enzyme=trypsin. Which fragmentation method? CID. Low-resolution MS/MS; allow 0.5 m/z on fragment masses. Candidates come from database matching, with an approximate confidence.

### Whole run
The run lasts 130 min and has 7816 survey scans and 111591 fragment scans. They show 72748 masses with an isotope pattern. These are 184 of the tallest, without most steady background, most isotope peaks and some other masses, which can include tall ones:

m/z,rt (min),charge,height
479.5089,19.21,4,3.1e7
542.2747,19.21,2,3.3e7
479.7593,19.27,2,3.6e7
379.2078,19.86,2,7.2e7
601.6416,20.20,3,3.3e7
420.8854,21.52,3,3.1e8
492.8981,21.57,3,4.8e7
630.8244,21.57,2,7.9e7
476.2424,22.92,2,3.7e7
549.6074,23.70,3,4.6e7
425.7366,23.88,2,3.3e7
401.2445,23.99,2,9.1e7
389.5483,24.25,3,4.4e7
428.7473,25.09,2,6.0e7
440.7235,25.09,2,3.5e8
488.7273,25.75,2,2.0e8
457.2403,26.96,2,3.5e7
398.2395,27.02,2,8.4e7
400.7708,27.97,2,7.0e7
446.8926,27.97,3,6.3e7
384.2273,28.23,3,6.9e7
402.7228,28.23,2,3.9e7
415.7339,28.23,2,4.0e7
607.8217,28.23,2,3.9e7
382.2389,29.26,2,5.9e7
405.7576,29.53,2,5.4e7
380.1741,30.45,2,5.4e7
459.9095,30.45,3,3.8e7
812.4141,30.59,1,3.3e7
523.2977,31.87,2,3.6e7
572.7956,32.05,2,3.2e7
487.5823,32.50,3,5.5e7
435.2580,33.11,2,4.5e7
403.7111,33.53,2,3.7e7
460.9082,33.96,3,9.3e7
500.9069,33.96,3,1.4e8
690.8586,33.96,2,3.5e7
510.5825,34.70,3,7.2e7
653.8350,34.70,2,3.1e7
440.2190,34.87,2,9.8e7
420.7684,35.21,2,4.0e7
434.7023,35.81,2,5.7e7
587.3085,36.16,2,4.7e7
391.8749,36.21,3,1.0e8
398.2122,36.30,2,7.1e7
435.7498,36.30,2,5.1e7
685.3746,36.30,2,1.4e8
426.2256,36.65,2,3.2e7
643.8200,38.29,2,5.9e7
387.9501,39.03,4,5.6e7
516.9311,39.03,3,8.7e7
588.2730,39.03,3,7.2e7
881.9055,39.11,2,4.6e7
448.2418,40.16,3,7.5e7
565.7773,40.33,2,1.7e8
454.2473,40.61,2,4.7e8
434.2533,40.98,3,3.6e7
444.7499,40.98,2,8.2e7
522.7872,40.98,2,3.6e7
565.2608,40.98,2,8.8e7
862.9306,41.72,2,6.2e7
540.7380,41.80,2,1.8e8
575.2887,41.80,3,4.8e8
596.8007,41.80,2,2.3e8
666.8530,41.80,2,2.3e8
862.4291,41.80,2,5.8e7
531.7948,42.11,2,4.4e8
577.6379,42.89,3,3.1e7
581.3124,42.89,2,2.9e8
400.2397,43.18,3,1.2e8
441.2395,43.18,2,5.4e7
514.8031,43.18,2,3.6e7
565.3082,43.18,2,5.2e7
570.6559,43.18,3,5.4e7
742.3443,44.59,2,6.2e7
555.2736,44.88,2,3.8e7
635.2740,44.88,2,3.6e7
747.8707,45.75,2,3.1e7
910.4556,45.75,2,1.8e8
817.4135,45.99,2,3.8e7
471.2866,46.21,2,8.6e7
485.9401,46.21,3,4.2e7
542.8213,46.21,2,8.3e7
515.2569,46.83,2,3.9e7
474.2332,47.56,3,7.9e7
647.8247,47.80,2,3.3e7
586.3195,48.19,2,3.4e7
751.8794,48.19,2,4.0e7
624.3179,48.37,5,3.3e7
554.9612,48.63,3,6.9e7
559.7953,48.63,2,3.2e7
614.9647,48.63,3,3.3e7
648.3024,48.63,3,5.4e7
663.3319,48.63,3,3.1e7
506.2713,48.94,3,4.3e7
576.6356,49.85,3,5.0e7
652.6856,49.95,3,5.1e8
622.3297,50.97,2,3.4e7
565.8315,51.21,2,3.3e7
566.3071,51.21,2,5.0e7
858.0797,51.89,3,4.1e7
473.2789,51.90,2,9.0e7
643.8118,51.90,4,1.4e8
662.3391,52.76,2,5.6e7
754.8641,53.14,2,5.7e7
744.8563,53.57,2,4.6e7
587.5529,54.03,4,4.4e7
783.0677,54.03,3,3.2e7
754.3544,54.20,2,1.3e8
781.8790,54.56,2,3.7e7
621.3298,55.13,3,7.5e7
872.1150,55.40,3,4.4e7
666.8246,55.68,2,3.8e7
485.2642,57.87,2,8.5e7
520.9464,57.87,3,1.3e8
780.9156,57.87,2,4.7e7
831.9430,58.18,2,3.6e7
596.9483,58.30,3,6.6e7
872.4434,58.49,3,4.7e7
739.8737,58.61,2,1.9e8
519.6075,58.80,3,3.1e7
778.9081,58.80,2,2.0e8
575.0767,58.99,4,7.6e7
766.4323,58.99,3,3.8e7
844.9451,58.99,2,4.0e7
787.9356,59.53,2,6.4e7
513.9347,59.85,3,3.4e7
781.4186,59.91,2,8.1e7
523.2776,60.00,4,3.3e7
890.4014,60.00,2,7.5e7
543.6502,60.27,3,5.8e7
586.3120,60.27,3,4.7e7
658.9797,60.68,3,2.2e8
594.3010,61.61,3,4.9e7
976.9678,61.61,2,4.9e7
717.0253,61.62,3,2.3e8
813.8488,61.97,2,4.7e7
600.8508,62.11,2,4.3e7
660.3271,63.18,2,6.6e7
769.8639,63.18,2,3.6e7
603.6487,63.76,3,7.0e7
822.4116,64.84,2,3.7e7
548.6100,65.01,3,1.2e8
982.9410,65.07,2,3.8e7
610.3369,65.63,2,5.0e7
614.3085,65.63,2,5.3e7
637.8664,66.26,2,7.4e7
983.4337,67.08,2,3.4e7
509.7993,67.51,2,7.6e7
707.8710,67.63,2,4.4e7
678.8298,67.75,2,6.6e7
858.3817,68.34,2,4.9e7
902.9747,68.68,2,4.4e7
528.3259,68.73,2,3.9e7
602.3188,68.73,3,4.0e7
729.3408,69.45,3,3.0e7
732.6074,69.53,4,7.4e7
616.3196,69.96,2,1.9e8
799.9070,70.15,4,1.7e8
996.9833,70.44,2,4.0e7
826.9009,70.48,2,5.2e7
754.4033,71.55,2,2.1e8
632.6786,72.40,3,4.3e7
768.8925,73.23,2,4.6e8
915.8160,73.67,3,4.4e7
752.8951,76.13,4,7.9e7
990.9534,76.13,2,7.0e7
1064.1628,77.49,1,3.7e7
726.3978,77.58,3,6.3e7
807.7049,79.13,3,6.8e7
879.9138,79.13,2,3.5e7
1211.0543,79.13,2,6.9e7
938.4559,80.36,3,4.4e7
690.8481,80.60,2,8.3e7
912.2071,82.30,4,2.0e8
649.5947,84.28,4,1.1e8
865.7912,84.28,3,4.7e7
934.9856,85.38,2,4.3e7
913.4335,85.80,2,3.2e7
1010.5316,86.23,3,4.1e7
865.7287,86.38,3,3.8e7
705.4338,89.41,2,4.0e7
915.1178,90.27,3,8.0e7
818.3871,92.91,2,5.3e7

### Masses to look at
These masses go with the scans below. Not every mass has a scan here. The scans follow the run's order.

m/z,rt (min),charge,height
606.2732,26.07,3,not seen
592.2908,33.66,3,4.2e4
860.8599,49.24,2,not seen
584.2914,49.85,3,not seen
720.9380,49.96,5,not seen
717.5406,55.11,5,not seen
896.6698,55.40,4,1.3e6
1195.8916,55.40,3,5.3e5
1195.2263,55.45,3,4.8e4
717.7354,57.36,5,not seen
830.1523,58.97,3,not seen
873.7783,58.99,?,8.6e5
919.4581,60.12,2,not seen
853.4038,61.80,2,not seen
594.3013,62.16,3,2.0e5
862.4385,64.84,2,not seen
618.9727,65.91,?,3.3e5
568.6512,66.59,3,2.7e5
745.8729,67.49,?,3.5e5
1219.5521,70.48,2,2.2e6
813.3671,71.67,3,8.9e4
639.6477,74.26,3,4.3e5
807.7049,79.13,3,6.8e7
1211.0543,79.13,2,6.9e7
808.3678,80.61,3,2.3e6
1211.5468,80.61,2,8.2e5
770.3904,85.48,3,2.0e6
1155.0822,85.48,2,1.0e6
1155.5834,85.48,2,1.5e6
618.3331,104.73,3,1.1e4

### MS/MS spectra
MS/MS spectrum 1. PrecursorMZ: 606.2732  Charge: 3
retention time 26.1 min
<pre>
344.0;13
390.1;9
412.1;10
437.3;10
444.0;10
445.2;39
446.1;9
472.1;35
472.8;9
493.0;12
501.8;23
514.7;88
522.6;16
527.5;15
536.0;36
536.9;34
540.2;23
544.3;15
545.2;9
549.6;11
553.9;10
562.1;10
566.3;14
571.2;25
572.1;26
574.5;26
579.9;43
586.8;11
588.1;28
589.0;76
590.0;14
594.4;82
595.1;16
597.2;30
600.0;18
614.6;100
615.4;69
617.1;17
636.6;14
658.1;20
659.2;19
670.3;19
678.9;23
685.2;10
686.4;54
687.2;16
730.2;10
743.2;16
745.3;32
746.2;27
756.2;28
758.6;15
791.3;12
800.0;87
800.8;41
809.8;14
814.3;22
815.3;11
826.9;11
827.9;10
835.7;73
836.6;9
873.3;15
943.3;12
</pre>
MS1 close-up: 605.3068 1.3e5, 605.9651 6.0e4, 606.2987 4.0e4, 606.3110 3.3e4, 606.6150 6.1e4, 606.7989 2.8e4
Peak labels: 614.6 is b11++, 835.7 is b15++, 536.0 is y9++, 472.1 is y8++, 501.8 is b9++, 678.9 is b12++, 390.1 is y3
Interpretation: METDPDGQQPEKAENK
Certainty: 95%

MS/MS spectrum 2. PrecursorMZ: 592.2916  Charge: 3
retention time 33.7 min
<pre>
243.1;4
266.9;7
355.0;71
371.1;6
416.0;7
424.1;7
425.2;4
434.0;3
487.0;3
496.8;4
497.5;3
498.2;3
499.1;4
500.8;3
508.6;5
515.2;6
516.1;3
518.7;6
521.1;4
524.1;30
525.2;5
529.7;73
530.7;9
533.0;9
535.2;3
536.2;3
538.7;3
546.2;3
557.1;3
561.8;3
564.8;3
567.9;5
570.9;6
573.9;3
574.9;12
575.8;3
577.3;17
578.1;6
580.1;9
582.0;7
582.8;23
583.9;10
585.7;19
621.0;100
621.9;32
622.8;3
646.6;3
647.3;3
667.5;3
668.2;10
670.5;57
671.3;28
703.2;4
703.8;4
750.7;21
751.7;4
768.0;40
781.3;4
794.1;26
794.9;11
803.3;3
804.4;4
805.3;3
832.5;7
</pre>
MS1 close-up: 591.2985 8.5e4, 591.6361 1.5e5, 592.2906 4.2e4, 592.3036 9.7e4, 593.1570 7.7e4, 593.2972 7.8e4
Peak labels: no assignments
Interpretation: unidentified

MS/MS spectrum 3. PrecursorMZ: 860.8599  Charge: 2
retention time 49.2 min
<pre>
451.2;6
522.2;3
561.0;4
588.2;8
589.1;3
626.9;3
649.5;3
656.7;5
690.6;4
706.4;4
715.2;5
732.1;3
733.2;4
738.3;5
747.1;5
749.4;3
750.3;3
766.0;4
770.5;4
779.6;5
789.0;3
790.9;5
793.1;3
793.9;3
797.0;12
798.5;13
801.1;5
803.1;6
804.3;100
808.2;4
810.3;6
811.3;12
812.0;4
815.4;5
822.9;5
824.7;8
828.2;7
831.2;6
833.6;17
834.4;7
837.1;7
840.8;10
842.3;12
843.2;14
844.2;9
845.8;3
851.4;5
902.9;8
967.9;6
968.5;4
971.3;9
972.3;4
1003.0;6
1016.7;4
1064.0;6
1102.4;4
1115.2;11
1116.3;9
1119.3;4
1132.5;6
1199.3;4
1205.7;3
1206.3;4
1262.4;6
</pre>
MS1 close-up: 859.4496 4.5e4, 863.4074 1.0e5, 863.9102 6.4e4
Peak labels: 811.3 is y14++, 797.0 is y6, 1115.2 is y10, 971.3 is y8, 1116.3 is y10 isotope, 837.1 is b8, 1262.4 is y11, 451.2 is y3, 972.3 is y8 isotope, 1199.3 is b11, 522.2 is y4, 732.1 is b7-H2O
Interpretation: VEN(deam)DFGSSSC(cam)DAYLR
Certainty: 95%

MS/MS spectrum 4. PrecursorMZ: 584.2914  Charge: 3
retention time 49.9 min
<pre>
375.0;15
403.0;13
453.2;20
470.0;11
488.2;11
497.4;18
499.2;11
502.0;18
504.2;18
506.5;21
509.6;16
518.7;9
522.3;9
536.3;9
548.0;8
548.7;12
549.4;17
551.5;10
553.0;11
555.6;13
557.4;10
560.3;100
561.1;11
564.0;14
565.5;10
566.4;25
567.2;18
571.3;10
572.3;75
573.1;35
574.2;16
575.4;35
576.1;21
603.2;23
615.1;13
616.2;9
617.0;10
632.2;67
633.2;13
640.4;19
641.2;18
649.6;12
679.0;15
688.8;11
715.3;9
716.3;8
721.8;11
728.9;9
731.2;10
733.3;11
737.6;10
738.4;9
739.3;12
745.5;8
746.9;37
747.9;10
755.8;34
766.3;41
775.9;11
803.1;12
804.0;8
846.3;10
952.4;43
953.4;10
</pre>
Peak labels: 560.3 is y10++, 632.2 is b6 or b12++, 746.9 is y13++, 603.2 is y5, 453.2 is y8++, 509.6 is y9++, 375.0 is y3, 733.3 is b7, 688.8 is b13++, 488.2 is y4, 846.3 is b8, 731.2 is y6, 617.0 is y11++
Interpretation: SGNPYITLSSQDINNK
Certainty: 99%

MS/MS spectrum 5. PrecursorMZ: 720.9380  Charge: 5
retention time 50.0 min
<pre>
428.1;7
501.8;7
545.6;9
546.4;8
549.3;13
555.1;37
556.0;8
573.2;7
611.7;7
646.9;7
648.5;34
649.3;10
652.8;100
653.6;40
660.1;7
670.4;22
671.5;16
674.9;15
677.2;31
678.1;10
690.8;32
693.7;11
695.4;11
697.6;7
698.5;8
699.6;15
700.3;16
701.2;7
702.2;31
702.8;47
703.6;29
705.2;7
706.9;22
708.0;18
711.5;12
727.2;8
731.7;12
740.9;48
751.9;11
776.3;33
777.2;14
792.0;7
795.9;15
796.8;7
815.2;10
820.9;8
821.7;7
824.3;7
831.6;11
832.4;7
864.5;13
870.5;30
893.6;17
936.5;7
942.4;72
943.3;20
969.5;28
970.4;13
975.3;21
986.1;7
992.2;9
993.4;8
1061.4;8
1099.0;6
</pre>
Peak labels: 942.4 is b24+++, 740.9 is b18+++, 776.3 is y6, 690.8 is y12++, 677.2 is y5, 969.5 is y17++, 975.3 is b25+++ or y8-NH3, 700.3 is y18+++, 777.2 is y6 isotope, 549.3 is y4, 751.9 is b12++, 678.1 is y5 isotope, 646.9 is y17+++
Interpretation: RESEKENYLSEHC(cam)PPLHIPGSM(ox)SEVQELC(cam)K via the M+1 peak
Certainty: 55%

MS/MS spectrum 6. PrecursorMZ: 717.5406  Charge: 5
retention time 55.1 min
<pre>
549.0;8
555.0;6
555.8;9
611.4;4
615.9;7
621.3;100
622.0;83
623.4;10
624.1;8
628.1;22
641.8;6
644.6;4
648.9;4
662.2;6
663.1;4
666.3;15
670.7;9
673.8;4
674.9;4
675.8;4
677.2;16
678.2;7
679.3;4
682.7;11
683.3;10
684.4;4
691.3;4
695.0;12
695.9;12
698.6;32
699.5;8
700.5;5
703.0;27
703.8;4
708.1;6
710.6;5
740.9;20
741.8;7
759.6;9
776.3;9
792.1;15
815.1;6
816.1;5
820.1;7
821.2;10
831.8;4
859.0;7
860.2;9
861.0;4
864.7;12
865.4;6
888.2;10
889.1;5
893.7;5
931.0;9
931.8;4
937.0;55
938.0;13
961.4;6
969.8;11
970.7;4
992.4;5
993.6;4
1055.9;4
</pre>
Peak labels: 937.0 is b24+++, 677.2 is y5, 864.7 is y15++ or b22+++, 821.2 is b21+++, 776.3 is y6, 549.0 is y4, 678.2 is y5 isotope, 992.4 is y8
Interpretation: RESEKENYLSEHC(cam)PPLHIPGSMSEVQELC(cam)K
Certainty: 98%

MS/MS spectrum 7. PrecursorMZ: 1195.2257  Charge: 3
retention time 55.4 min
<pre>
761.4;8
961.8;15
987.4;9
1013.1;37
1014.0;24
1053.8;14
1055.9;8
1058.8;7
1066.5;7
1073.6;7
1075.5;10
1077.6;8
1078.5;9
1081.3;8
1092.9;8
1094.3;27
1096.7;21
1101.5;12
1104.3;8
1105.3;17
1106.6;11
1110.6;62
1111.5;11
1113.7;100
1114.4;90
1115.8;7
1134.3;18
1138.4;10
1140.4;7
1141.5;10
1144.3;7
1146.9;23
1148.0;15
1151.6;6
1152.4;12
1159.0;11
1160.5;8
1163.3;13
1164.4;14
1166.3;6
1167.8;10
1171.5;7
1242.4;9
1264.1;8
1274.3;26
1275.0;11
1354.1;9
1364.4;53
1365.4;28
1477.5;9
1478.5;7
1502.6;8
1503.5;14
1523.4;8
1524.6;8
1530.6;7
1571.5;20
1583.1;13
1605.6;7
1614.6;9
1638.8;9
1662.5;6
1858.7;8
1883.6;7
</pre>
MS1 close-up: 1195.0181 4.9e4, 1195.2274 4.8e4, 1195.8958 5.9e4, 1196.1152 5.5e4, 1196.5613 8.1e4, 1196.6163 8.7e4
Peak labels: 1364.4 is y12, 1365.4 is y12 isotope, 1146.9 is b29+++, 961.8 is y17++, 1053.8 is b17++, 1583.1 is b27++, 1275.0 is y22++, 1106.6 is y9-NH3, 1159.0 is b19++, 1477.5 is y13 or y25++, 1614.6 is y14, 1502.6 is b12
Interpretation: RESEKENYLSEHC(cam)PPLHIPGSMSEVQELC(cam)K
Certainty: 90%

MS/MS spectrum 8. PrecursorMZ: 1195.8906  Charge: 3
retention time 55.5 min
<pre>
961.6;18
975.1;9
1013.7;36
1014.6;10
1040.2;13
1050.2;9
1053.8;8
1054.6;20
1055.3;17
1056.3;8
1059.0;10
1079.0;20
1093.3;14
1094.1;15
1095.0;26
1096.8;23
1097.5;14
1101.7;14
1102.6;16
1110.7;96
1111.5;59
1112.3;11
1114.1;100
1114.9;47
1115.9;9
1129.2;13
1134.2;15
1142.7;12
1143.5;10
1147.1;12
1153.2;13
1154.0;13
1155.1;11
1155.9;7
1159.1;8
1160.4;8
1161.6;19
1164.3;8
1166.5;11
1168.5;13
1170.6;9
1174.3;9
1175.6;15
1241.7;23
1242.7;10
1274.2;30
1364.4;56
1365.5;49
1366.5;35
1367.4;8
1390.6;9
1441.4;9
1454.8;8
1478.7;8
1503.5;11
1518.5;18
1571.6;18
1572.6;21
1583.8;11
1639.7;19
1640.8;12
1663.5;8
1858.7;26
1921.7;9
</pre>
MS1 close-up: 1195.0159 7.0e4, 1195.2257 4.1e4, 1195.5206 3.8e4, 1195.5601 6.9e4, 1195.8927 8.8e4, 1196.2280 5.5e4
Peak labels: no assignments
Interpretation: no peptide assigned

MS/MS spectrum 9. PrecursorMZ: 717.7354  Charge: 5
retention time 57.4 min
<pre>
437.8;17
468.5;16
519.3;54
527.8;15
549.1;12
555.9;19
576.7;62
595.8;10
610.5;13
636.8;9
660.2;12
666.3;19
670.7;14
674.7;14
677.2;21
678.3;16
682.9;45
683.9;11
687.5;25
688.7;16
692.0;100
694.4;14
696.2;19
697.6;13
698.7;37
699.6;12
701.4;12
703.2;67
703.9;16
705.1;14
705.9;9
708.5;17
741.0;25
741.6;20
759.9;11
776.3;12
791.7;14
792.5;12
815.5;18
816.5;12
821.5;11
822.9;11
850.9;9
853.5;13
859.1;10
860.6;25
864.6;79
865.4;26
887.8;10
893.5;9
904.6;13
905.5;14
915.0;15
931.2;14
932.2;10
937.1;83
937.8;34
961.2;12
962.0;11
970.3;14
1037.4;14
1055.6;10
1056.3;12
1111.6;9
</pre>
Compared with scan 6, this peptide measures about 0.97 Da heavier. The peaks in common include scan 6's y4, y5 and y6.
Peak labels: 937.1 is b24+++ or y24-H2O+++, 864.6 is y15++, 576.7 is y15+++, 519.3 is b8++, 682.9 is y12++, 677.2 is y5, 437.8 is b7++, 905.5 is y7, 1037.4 is b8, 549.1 is y4, 776.3 is y6
Interpretation: RESEKEN(deam)YLSEHC(cam)PPLHIPGSMSEVQELC(cam)K
Certainty: 75%
Also possible: R(cit)ESEKENYLSEHC(cam)PPLHIPGSMSEVQELC(cam)K (prob. 15%)
These differ only in where the modification sits.

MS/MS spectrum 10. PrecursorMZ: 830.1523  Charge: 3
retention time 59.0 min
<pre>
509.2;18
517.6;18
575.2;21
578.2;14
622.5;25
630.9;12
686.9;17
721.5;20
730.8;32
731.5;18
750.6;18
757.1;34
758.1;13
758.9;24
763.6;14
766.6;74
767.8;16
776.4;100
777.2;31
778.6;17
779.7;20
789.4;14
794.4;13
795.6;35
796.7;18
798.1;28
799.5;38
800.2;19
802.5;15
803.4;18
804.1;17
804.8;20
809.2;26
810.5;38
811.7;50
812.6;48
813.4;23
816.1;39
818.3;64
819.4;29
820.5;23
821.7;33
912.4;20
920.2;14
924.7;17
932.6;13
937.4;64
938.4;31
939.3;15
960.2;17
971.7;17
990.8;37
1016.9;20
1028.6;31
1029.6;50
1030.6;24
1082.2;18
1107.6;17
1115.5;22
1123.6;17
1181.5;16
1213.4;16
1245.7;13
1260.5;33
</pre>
Peak labels: 776.4 is y14++, 937.4 is b9, 818.3 is y7, 811.7 is y15++, 730.8 is b14++, 1028.6 is y9, 938.4 is b9 isotope, 819.4 is y7 isotope, 622.5 is y5 or y11++, 1115.5 is y10, 575.2 is y16+++, 721.5 is y6 or b14-H2O++, 912.4 is y17++, 509.2 is y4, 686.9 is b13++, 924.7 is b18-H2O++
Interpretation: RPIPISTTAPPIQSPLPVIPHQK via the M+1 peak
Certainty: 85%

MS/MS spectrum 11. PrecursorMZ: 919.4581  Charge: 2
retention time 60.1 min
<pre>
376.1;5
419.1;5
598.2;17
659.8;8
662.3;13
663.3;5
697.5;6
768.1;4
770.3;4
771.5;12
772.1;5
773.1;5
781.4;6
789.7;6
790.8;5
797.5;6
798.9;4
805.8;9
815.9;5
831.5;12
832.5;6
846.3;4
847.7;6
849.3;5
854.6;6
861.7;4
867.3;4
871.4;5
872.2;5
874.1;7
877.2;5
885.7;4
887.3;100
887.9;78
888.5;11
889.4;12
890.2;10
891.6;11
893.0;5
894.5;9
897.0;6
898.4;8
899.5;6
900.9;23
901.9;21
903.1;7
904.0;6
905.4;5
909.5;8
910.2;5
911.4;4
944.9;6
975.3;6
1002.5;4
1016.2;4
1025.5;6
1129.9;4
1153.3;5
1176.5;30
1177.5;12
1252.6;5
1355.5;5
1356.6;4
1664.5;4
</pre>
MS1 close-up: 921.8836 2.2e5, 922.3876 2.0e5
Peak labels: no assignments
Interpretation: no reliable match

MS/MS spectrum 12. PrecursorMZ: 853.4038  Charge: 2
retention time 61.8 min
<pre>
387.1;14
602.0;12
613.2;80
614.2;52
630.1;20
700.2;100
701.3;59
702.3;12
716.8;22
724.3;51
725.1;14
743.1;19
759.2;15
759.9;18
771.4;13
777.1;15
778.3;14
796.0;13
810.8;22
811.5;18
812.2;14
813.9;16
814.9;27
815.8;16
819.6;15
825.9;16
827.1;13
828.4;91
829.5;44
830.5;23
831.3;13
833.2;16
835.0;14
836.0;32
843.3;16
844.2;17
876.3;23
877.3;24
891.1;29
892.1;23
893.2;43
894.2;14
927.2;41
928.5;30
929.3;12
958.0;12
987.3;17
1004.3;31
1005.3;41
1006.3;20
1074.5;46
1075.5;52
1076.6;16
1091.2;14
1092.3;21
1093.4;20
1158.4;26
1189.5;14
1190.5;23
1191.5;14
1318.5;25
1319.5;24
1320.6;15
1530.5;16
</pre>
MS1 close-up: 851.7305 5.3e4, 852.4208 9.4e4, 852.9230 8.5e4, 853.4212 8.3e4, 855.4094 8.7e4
Peak labels: 700.2 is y6, 613.2 is y5, 701.3 is y6 isotope, 1075.5 is y9, 724.3 is y12++, 1005.3 is b8, 1318.5 is b11, 1319.5 is y11, 1190.5 is y10, 876.3 is b7, 1092.3 is b9, 1006.3 is b8 isotope, 630.1 is b5, 759.9 is y13++, 987.3 is b8-H2O, 1530.5 is b13, 1076.6 is y9 isotope, 1320.6 is y11 isotope, 759.2 is b6-H2O, 777.1 is b6, 1191.5 is y10 isotope, 387.1 is y3, 1189.5 is b10
Interpretation: WAQEDFVQ(deam)SPELVR via the M+1 peak
Certainty: 55%
Also possible: WAQ(deam)EDFVQSPELVR via the M+1 peak (prob. 15%); WAQ(deam)EDFVQ(deam)SPELVR (prob. 10%)
Deamidation and a 13C precursor both add about 1 Da.

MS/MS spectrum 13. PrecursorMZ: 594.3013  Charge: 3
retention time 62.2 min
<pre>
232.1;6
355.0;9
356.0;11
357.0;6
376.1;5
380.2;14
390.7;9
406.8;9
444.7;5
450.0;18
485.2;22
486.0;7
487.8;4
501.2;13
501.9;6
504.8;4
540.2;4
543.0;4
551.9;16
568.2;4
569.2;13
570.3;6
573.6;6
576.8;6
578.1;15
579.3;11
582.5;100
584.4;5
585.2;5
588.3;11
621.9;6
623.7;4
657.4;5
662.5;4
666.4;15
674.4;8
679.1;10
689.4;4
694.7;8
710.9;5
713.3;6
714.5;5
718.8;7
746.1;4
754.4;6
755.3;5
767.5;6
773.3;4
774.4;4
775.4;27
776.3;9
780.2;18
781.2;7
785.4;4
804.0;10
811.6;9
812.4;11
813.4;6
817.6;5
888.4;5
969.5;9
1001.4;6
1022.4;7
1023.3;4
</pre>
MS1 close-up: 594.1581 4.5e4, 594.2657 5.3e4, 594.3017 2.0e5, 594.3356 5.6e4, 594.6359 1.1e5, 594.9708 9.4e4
Peak labels: 775.4 is b6, 780.2 is y6, 450.0 is y3, 551.9 is b9++, 666.4 is b11++, 578.1 is y4, 501.2 is b8++, 588.3 is p-H2O+++, 679.1 is y5, 804.0 is b13++, 776.3 is b6 isotope, 390.7 is y6++, 781.2 is y6 isotope, 1001.4 is b8, 888.4 is b7, 444.7 is b7++, 376.1 is a3, 568.2 is y9++, 689.4 is y11++
Interpretation: KQFLEELLTTQC(cam)DR
Certainty: 99%

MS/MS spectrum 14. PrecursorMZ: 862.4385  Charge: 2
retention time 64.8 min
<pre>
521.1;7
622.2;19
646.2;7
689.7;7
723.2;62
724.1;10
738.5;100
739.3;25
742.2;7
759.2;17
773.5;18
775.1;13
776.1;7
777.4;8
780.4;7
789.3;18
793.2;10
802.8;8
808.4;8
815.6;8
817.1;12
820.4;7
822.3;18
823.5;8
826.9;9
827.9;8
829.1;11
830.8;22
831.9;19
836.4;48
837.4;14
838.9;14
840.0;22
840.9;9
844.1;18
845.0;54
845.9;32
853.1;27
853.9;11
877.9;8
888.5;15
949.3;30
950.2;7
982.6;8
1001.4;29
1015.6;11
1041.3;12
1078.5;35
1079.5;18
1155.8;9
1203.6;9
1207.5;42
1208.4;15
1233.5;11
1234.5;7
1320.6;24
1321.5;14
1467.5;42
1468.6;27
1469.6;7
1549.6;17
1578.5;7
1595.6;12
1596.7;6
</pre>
Against scan 13, the neutral mass is about 57.02 Da lighter. The peaks in common include that scan's b7 and b8. Moved by the same mass: that scan's y4 to 521.1, y5 to 622.2, y6 to 723.2.
Peak labels: 723.2 is y6, 836.4 is y7, 1207.5 is y10, 1467.5 is y12, 1078.5 is y9, 949.3 is y8, 1001.4 is b8, 1468.6 is y12 isotope, 1320.6 is y11, 622.2 is y5, 789.3 is y13-H2O++, 1079.5 is y9 isotope, 1549.6 is b13, 888.5 is b7, 1208.4 is y10 isotope, 837.4 is y7 isotope, 1321.5 is y11 isotope, 1595.6 is y13, 724.1 is y6 isotope, 1203.6 is b10, 521.1 is y4, 950.2 is y8 isotope, 646.2 is b5, 1596.7 is y13 isotope
Interpretation: KQFLEELLTTQCDR
Certainty: 99%

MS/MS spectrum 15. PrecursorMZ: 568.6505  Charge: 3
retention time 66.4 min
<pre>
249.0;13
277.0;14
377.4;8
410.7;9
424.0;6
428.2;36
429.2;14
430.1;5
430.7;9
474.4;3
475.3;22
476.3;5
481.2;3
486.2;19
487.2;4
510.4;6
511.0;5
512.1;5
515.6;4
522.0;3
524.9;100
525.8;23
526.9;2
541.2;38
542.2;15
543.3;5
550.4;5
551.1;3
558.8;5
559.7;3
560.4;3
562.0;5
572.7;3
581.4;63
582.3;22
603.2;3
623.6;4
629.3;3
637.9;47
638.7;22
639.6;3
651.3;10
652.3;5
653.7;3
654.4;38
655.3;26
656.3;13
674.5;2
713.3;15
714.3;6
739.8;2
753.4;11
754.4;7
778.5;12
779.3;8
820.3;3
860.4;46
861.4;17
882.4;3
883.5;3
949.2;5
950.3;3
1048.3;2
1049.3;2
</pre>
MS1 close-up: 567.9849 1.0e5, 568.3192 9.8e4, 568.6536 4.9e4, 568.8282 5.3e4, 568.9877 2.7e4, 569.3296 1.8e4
Peak labels: 428.2 is y3, 510.4 is b10++
Interpretation: DPESLLVPAPLSGPRR
Certainty: 80%

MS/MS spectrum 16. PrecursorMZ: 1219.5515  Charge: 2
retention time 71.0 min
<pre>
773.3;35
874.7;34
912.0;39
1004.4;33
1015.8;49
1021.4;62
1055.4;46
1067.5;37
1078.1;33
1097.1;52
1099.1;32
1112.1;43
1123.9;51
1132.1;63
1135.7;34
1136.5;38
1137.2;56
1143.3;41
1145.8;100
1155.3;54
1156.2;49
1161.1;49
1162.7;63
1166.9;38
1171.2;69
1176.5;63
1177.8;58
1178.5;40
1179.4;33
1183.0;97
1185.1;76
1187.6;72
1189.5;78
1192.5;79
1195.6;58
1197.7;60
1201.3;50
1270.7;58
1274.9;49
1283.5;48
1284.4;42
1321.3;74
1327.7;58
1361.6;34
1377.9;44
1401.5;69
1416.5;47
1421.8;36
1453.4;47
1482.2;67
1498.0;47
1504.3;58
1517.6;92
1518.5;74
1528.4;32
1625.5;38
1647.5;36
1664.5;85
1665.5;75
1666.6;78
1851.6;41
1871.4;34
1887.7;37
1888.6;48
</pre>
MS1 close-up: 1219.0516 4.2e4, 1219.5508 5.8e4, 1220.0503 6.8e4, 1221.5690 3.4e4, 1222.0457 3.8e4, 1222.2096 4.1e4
Peak labels: 1517.6 is y12, 1664.5 is y13, 1665.5 is y13 isotope, 1518.5 is y12 isotope, 1021.4 is y8, 1283.5 is y10, 1416.5 is b14, 1284.4 is y10 isotope, 1136.5 is y9, 773.3 is b9
Interpretation: AGAEGSSNVFSM(ox)FDQTQIQEFK via the M+1 peak
Certainty: 60%

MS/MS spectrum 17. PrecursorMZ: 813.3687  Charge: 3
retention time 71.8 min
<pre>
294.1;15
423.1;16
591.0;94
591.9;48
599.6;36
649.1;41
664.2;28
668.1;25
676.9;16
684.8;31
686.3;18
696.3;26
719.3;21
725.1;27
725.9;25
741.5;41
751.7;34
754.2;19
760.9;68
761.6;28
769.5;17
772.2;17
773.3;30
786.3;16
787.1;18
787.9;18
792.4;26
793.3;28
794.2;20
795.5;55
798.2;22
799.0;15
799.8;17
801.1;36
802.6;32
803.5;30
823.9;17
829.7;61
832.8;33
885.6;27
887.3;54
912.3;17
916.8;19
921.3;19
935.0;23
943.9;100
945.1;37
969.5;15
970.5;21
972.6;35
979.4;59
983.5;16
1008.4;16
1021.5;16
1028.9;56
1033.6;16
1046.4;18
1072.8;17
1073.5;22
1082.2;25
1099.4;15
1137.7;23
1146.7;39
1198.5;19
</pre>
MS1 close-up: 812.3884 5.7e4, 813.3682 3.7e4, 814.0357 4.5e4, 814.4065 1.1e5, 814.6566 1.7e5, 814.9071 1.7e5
Peak labels: 943.9 is b18++, 887.3 is b17++, 832.8 is y13++, 773.3 is b9, 664.2 is y5, 792.4 is y6, 935.0 is b18-H2O++, 1072.8 is b20++, 1021.5 is y8, 983.5 is y16++, 1008.4 is b19++, 423.1 is y3, 294.1 is y2
Interpretation: AGAEGSSNVFSM(ox)FDQTQIQEFK via the M+1 peak
Certainty: 45%
Also possible: AGAEGSSN(deam)VFSM(ox)FDQTQIQEFK (prob. 20%)
Deamidation and a 13C precursor both add about 1 Da.

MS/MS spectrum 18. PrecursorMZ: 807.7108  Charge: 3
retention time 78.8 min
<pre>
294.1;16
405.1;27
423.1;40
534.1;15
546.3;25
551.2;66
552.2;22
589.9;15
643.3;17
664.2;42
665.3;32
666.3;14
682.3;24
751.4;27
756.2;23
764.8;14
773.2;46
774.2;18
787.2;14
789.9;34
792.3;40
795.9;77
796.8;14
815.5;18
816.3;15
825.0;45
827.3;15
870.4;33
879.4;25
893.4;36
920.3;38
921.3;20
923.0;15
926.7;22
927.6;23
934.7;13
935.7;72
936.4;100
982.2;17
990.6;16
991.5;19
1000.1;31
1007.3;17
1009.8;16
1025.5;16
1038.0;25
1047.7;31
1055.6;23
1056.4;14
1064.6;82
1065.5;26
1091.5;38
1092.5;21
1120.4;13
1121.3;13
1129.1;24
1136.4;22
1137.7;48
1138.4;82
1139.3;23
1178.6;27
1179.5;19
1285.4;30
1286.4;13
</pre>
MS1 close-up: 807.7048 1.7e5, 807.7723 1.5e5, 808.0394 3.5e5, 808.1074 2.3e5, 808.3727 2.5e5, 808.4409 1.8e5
Peak labels: 936.4 is b18++, 1064.6 is b20++, 551.2 is y4, 1137.7 is b21++, 773.2 is b9, 825.0 is y13++, 664.2 is y5, 792.3 is y6, 423.1 is y3, 920.3 is b10, 893.4 is y7, 870.4 is b17-H2O++, 1000.1 is b19++, 1285.4 is b13, 751.4 is y12++, 405.1 is y3-H2O, 879.4 is b17++, 1038.0 is y18-H2O++, 1129.1 is b21-H2O++, 1136.4 is y9, 552.2 is y4 isotope, 921.3 is b10 isotope, 815.5 is b16++, 774.2 is b9 isotope, 643.3 is b13++, 1007.3 is b11, 294.1 is y2, 764.8 is b15++, 1286.4 is b13 isotope, 1120.4 is b12-H2O
Interpretation: AGAEGSSNVFSMFDQTQIQEFK
Certainty: 90%

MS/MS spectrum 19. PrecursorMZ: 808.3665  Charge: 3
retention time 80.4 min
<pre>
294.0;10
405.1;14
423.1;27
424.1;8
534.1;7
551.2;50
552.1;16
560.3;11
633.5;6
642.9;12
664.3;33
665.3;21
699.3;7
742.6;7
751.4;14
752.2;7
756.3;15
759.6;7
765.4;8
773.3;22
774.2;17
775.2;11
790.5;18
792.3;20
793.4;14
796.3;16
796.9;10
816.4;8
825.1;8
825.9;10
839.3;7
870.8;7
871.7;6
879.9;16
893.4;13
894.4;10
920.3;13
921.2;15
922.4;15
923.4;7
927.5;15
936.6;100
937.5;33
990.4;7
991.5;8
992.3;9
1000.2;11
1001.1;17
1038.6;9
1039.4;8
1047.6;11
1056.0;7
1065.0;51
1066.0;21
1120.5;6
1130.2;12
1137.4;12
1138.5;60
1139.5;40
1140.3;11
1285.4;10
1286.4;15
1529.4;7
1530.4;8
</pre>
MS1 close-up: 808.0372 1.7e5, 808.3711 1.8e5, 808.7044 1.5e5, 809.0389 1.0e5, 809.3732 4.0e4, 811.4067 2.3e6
Peak labels: 936.6 is b18++, 1138.5 is b21++, 1065.0 is b20++, 551.2 is y4, 664.3 is y5, 423.1 is y3, 773.3 is b9, 792.3 is y6, 879.9 is b17++, 552.1 is y4 isotope, 756.3 is b9-NH3 or b15-H2O++, 927.5 is b18-H2O++, 405.1 is y3-H2O, 893.4 is y7, 920.3 is b10, 1137.4 is y9, 642.9 is y10++ or b13++, 1047.6 is y18++, 1000.2 is b19++, 1285.4 is b13, 294.0 is y2, 825.1 is y13++, 765.4 is b15++, 1530.4 is b15 isotope, 424.1 is y3 isotope, 991.5 is b19-H2O++, 1529.4 is b15, 699.3 is y11-H2O++, 534.1 is y4-NH3, 870.8 is b17-H2O++, 990.4 is b11-NH3, 1056.0 is b20-H2O++
Interpretation: AGAEGSSNVFSMFDQ(deam)TQIQEFK via the M+1 peak
Certainty: 90%

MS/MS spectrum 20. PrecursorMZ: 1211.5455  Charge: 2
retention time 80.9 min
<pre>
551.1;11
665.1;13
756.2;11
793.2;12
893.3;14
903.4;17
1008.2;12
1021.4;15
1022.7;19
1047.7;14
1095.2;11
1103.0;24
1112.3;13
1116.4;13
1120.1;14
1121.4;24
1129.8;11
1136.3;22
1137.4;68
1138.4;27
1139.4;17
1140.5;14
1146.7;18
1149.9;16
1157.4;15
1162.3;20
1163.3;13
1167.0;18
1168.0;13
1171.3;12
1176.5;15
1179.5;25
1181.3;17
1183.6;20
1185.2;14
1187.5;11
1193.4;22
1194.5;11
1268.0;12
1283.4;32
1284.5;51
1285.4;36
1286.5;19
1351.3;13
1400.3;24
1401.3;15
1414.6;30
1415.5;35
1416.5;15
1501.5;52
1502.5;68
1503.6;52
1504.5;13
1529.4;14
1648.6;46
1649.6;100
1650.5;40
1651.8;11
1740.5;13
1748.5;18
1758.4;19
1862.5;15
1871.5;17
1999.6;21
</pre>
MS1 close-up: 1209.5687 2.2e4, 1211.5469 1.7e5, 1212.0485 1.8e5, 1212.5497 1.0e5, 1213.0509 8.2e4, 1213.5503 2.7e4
Against scan 18, the neutral mass is about 0.97 Da heavier. Recurring here: scan 18's y4, y7 and y9.
Peak labels: 1501.5 is y12, 1648.6 is y13, 1283.4 is y10, 1414.6 is y11, 1121.4 is b12-H2O, 1136.3 is y9, 1999.6 is b19, 1758.4 is b17, 1871.5 is b18, 903.4 is b10-H2O, 1862.5 is y15, 1021.4 is y8, 893.3 is y7, 1529.4 is b15, 1740.5 is b17-H2O, 1008.2 is b11, 551.1 is y4, 756.2 is b9-H2O
Interpretation: AGAEGSSN(deam)VFSMFDQTQIQEFK
Certainty: 50%
Also possible: AGAEGSSNVFSMFDQ(deam)TQIQEFK (prob. 30%); AGAEGSSNVFSMFDQTQ(deam)IQEFK (prob. 5%)
These differ only in where the modification sits.

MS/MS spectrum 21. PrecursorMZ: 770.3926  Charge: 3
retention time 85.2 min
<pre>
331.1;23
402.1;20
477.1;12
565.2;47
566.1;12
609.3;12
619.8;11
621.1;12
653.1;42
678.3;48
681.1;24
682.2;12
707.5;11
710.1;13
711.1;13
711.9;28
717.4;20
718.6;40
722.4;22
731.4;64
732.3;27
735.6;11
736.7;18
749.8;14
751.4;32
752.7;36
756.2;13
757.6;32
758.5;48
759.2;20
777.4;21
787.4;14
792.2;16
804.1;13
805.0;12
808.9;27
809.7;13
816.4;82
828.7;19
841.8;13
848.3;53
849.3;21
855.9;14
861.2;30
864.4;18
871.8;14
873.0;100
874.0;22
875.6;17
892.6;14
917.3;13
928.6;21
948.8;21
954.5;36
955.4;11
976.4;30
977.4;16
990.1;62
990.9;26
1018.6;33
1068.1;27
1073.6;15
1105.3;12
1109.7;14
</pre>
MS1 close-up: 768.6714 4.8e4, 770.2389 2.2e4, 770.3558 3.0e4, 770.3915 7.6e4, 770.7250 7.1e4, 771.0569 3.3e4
Peak labels: 873.0 is b16++, 816.4 is b15++, 731.4 is b13++, 990.1 is b18++, 848.3 is y8, 678.3 is y6, 565.2 is y5, 954.5 is b17++, 1018.6 is b19++, 976.4 is b9, 1068.1 is b20++, 331.1 is y3, 722.4 is b13-H2O++, 777.4 is y7, 849.3 is y8 isotope, 402.1 is y4, 977.4 is b9 isotope, 792.2 is b7, 477.1 is b4, 566.1 is y5 isotope
Interpretation: QGQYSPMAIEEQVAVIYAGVR
Certainty: 99%

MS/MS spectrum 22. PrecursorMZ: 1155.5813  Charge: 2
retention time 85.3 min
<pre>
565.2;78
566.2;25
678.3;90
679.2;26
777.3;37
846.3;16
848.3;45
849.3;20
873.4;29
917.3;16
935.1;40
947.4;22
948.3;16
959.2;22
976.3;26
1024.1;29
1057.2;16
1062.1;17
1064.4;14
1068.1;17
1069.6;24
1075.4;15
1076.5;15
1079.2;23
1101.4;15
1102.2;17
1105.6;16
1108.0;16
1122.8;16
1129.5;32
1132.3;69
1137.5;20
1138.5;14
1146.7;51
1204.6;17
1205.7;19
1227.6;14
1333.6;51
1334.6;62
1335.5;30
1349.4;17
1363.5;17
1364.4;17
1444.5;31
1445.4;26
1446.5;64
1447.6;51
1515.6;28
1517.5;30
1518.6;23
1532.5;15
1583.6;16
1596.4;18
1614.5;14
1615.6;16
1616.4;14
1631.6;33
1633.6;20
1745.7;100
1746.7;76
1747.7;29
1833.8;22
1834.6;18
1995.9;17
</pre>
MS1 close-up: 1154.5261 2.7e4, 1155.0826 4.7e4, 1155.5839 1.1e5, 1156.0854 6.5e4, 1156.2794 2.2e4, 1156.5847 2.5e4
Peak labels: 1745.7 is y16, 678.3 is y6, 565.2 is y5, 1746.7 is y16 isotope, 1446.5 is y13, 1333.6 is y12, 1447.6 is y13 isotope, 848.3 is y8, 777.3 is y7, 1631.6 is b15, 1517.5 is y14, 873.4 is y16++, 976.3 is b9, 679.2 is y6 isotope, 566.2 is y5 isotope, 1518.6 is y14 isotope, 947.4 is y9, 959.2 is b9-NH3, 849.3 is y8 isotope, 1995.9 is y18, 1204.6 is y11, 1615.6 is b15-NH3 isotope, 846.3 is b8-NH3, 948.3 is y9 isotope, 1075.4 is y10, 1532.5 is b14, 1614.5 is b15-NH3
Interpretation: QGQYSPMAIEEQVAVIYAGVR via the M+1 peak
Certainty: 80%
Also possible: QGQYSPMAIEEQ(deam)VAVIYAGVR (prob. 10%)

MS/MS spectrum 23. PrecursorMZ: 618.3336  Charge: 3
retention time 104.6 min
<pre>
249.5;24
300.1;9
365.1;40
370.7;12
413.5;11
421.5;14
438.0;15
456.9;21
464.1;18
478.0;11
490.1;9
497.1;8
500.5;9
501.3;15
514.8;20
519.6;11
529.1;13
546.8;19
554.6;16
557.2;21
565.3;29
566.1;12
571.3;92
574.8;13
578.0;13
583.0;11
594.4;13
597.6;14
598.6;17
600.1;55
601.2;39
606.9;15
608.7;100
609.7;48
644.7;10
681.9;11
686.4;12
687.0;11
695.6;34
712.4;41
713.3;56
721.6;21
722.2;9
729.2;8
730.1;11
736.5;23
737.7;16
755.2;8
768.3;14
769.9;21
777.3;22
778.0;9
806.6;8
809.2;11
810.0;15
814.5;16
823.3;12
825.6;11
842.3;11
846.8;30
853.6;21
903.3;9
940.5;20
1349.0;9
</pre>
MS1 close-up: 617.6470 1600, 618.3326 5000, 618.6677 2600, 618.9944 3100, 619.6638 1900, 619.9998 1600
Peak labels: 571.3 is b11++, 712.4 is y6, 365.1 is y3, 695.6 is b13++, 565.3 is y5, 514.8 is b10++, 940.5 is y8, 566.1 is y5 isotope, 686.4 is b13-H2O++, 825.6 is y7, 729.2 is b7
Interpretation: VWITN(deam)GGLAN(deam)IFTVFAK
Certainty: 85%

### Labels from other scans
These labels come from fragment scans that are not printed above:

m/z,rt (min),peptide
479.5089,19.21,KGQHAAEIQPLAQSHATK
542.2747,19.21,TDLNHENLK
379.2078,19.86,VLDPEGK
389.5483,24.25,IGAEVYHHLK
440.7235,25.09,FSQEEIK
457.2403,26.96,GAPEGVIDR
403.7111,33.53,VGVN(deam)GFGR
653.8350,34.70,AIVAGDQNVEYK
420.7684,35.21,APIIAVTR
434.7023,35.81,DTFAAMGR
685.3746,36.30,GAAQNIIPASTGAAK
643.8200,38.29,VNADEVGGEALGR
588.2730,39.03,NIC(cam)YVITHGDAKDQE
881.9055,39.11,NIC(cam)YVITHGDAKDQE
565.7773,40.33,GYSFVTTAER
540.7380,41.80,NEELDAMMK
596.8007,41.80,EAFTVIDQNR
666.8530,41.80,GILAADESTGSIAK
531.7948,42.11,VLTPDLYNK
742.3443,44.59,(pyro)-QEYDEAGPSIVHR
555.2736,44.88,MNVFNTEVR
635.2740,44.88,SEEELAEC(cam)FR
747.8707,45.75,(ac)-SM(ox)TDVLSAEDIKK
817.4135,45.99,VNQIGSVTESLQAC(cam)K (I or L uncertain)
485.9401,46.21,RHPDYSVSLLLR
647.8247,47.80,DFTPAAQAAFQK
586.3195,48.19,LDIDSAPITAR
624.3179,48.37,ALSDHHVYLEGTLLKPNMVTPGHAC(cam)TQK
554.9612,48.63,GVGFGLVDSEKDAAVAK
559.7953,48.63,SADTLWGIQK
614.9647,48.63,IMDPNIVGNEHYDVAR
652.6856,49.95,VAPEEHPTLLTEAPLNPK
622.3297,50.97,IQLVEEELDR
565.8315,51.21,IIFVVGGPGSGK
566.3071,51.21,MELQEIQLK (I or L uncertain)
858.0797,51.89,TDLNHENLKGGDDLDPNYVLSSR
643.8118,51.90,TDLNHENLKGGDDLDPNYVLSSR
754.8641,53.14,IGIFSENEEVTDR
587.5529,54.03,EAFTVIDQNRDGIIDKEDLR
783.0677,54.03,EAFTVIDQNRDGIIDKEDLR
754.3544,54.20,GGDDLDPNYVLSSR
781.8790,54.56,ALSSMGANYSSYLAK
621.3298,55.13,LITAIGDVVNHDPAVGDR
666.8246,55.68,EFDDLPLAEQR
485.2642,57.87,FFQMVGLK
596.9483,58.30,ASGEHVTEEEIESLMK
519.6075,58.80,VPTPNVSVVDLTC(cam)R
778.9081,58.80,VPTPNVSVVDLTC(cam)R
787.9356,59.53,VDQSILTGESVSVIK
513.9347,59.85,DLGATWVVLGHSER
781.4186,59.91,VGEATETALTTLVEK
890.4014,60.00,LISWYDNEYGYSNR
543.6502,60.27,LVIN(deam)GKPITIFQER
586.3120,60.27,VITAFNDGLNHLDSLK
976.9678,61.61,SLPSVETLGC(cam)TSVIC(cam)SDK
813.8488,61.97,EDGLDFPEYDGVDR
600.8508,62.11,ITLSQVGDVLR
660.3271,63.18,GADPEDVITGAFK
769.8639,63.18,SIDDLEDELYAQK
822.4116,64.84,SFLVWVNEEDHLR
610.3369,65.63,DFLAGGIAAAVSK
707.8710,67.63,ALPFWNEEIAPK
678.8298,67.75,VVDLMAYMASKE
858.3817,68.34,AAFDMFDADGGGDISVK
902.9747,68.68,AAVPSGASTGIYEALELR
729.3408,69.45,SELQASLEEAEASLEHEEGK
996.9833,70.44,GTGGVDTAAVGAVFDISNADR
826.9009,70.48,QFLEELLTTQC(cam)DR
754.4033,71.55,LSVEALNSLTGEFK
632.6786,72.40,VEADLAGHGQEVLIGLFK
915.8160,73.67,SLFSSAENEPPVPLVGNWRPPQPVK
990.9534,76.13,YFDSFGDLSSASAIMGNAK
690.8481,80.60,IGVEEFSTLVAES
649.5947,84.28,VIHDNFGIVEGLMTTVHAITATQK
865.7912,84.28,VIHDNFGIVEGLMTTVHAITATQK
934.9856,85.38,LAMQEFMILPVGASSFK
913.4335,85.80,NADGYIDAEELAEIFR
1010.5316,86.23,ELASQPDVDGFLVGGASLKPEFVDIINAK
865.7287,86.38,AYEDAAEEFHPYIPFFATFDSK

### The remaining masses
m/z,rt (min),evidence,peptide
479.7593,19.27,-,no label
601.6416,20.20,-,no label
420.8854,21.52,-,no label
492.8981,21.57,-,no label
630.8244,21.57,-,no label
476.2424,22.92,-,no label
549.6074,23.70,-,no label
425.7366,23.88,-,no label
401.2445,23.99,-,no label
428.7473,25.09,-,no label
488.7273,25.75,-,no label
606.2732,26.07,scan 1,METDPDGQQPEKAENK
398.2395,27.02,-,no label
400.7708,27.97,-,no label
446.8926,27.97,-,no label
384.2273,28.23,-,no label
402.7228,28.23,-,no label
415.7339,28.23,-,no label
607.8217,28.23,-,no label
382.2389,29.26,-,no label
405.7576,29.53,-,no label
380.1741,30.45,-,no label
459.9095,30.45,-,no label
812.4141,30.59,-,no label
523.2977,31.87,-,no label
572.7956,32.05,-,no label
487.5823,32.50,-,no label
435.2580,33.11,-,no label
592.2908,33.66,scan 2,no label
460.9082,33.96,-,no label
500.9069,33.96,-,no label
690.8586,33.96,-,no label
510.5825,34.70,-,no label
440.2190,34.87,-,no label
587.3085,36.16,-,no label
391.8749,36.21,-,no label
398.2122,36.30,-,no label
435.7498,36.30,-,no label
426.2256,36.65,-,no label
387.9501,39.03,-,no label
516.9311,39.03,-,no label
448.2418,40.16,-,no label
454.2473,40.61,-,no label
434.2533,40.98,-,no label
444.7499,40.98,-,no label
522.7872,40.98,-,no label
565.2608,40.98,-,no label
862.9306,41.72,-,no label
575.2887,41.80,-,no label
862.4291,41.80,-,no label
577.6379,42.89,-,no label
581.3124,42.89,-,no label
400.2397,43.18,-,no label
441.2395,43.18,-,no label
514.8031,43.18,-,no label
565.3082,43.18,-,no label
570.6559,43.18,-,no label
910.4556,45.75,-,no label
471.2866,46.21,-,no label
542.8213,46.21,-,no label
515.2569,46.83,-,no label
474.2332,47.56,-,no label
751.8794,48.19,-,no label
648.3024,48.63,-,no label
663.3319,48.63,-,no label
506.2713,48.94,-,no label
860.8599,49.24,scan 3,VEN(deam)DFGSSSC(cam)DAYLR
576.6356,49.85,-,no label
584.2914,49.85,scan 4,SGNPYITLSSQDINNK
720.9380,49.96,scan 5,RESEKENYLSEHC(cam)PPLHIPGSM(ox)SEVQELC(cam)K via the M+1 peak (uncertain)
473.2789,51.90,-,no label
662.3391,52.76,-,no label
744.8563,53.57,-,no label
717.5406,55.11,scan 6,RESEKENYLSEHC(cam)PPLHIPGSMSEVQELC(cam)K
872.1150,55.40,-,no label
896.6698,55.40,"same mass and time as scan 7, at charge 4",RESEKENYLSEHC(cam)PPLHIPGSMSEVQELC(cam)K
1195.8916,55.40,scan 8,no label
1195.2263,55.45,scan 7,RESEKENYLSEHC(cam)PPLHIPGSMSEVQELC(cam)K
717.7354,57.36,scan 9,RESEKEN(deam)YLSEHC(cam)PPLHIPGSMSEVQELC(cam)K (site uncertain)
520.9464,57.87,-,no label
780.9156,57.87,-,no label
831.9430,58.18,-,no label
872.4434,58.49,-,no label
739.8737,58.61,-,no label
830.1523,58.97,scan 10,RPIPISTTAPPIQSPLPVIPHQK via the M+1 peak
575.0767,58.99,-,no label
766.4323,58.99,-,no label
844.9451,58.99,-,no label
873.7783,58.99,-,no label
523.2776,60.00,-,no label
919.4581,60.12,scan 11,no label
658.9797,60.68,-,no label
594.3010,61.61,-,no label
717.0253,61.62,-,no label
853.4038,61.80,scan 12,WAQEDFVQ(deam)SPELVR via the M+1 peak (uncertain)
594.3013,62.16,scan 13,KQFLEELLTTQC(cam)DR
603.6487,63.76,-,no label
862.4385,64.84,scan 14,KQFLEELLTTQCDR
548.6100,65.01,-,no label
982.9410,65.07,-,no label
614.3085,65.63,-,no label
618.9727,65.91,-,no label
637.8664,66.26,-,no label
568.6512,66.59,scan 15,DPESLLVPAPLSGPRR (uncertain)
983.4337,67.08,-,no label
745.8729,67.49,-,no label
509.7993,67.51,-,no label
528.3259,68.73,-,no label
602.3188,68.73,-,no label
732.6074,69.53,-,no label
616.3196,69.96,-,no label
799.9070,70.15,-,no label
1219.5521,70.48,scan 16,AGAEGSSNVFSM(ox)FDQTQIQEFK via the M+1 peak (uncertain)
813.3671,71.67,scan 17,AGAEGSSNVFSM(ox)FDQTQIQEFK via the M+1 peak (only a guess)
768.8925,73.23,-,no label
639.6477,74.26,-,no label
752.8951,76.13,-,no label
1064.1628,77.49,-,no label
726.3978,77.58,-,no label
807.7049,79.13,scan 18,AGAEGSSNVFSMFDQTQIQEFK
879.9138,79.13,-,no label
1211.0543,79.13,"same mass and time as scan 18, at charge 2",AGAEGSSNVFSMFDQTQIQEFK
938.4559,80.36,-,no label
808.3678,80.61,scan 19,AGAEGSSNVFSMFDQ(deam)TQIQEFK via the M+1 peak
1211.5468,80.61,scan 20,AGAEGSSN(deam)VFSMFDQTQIQEFK (site uncertain)
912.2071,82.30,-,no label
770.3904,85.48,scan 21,QGQYSPMAIEEQVAVIYAGVR
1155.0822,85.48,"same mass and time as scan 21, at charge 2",QGQYSPMAIEEQVAVIYAGVR
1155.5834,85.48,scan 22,QGQYSPMAIEEQVAVIYAGVR via the M+1 peak (modification uncertain)
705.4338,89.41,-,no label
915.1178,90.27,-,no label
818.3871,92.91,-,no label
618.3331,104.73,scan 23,VWITN(deam)GGLAN(deam)IFTVFAK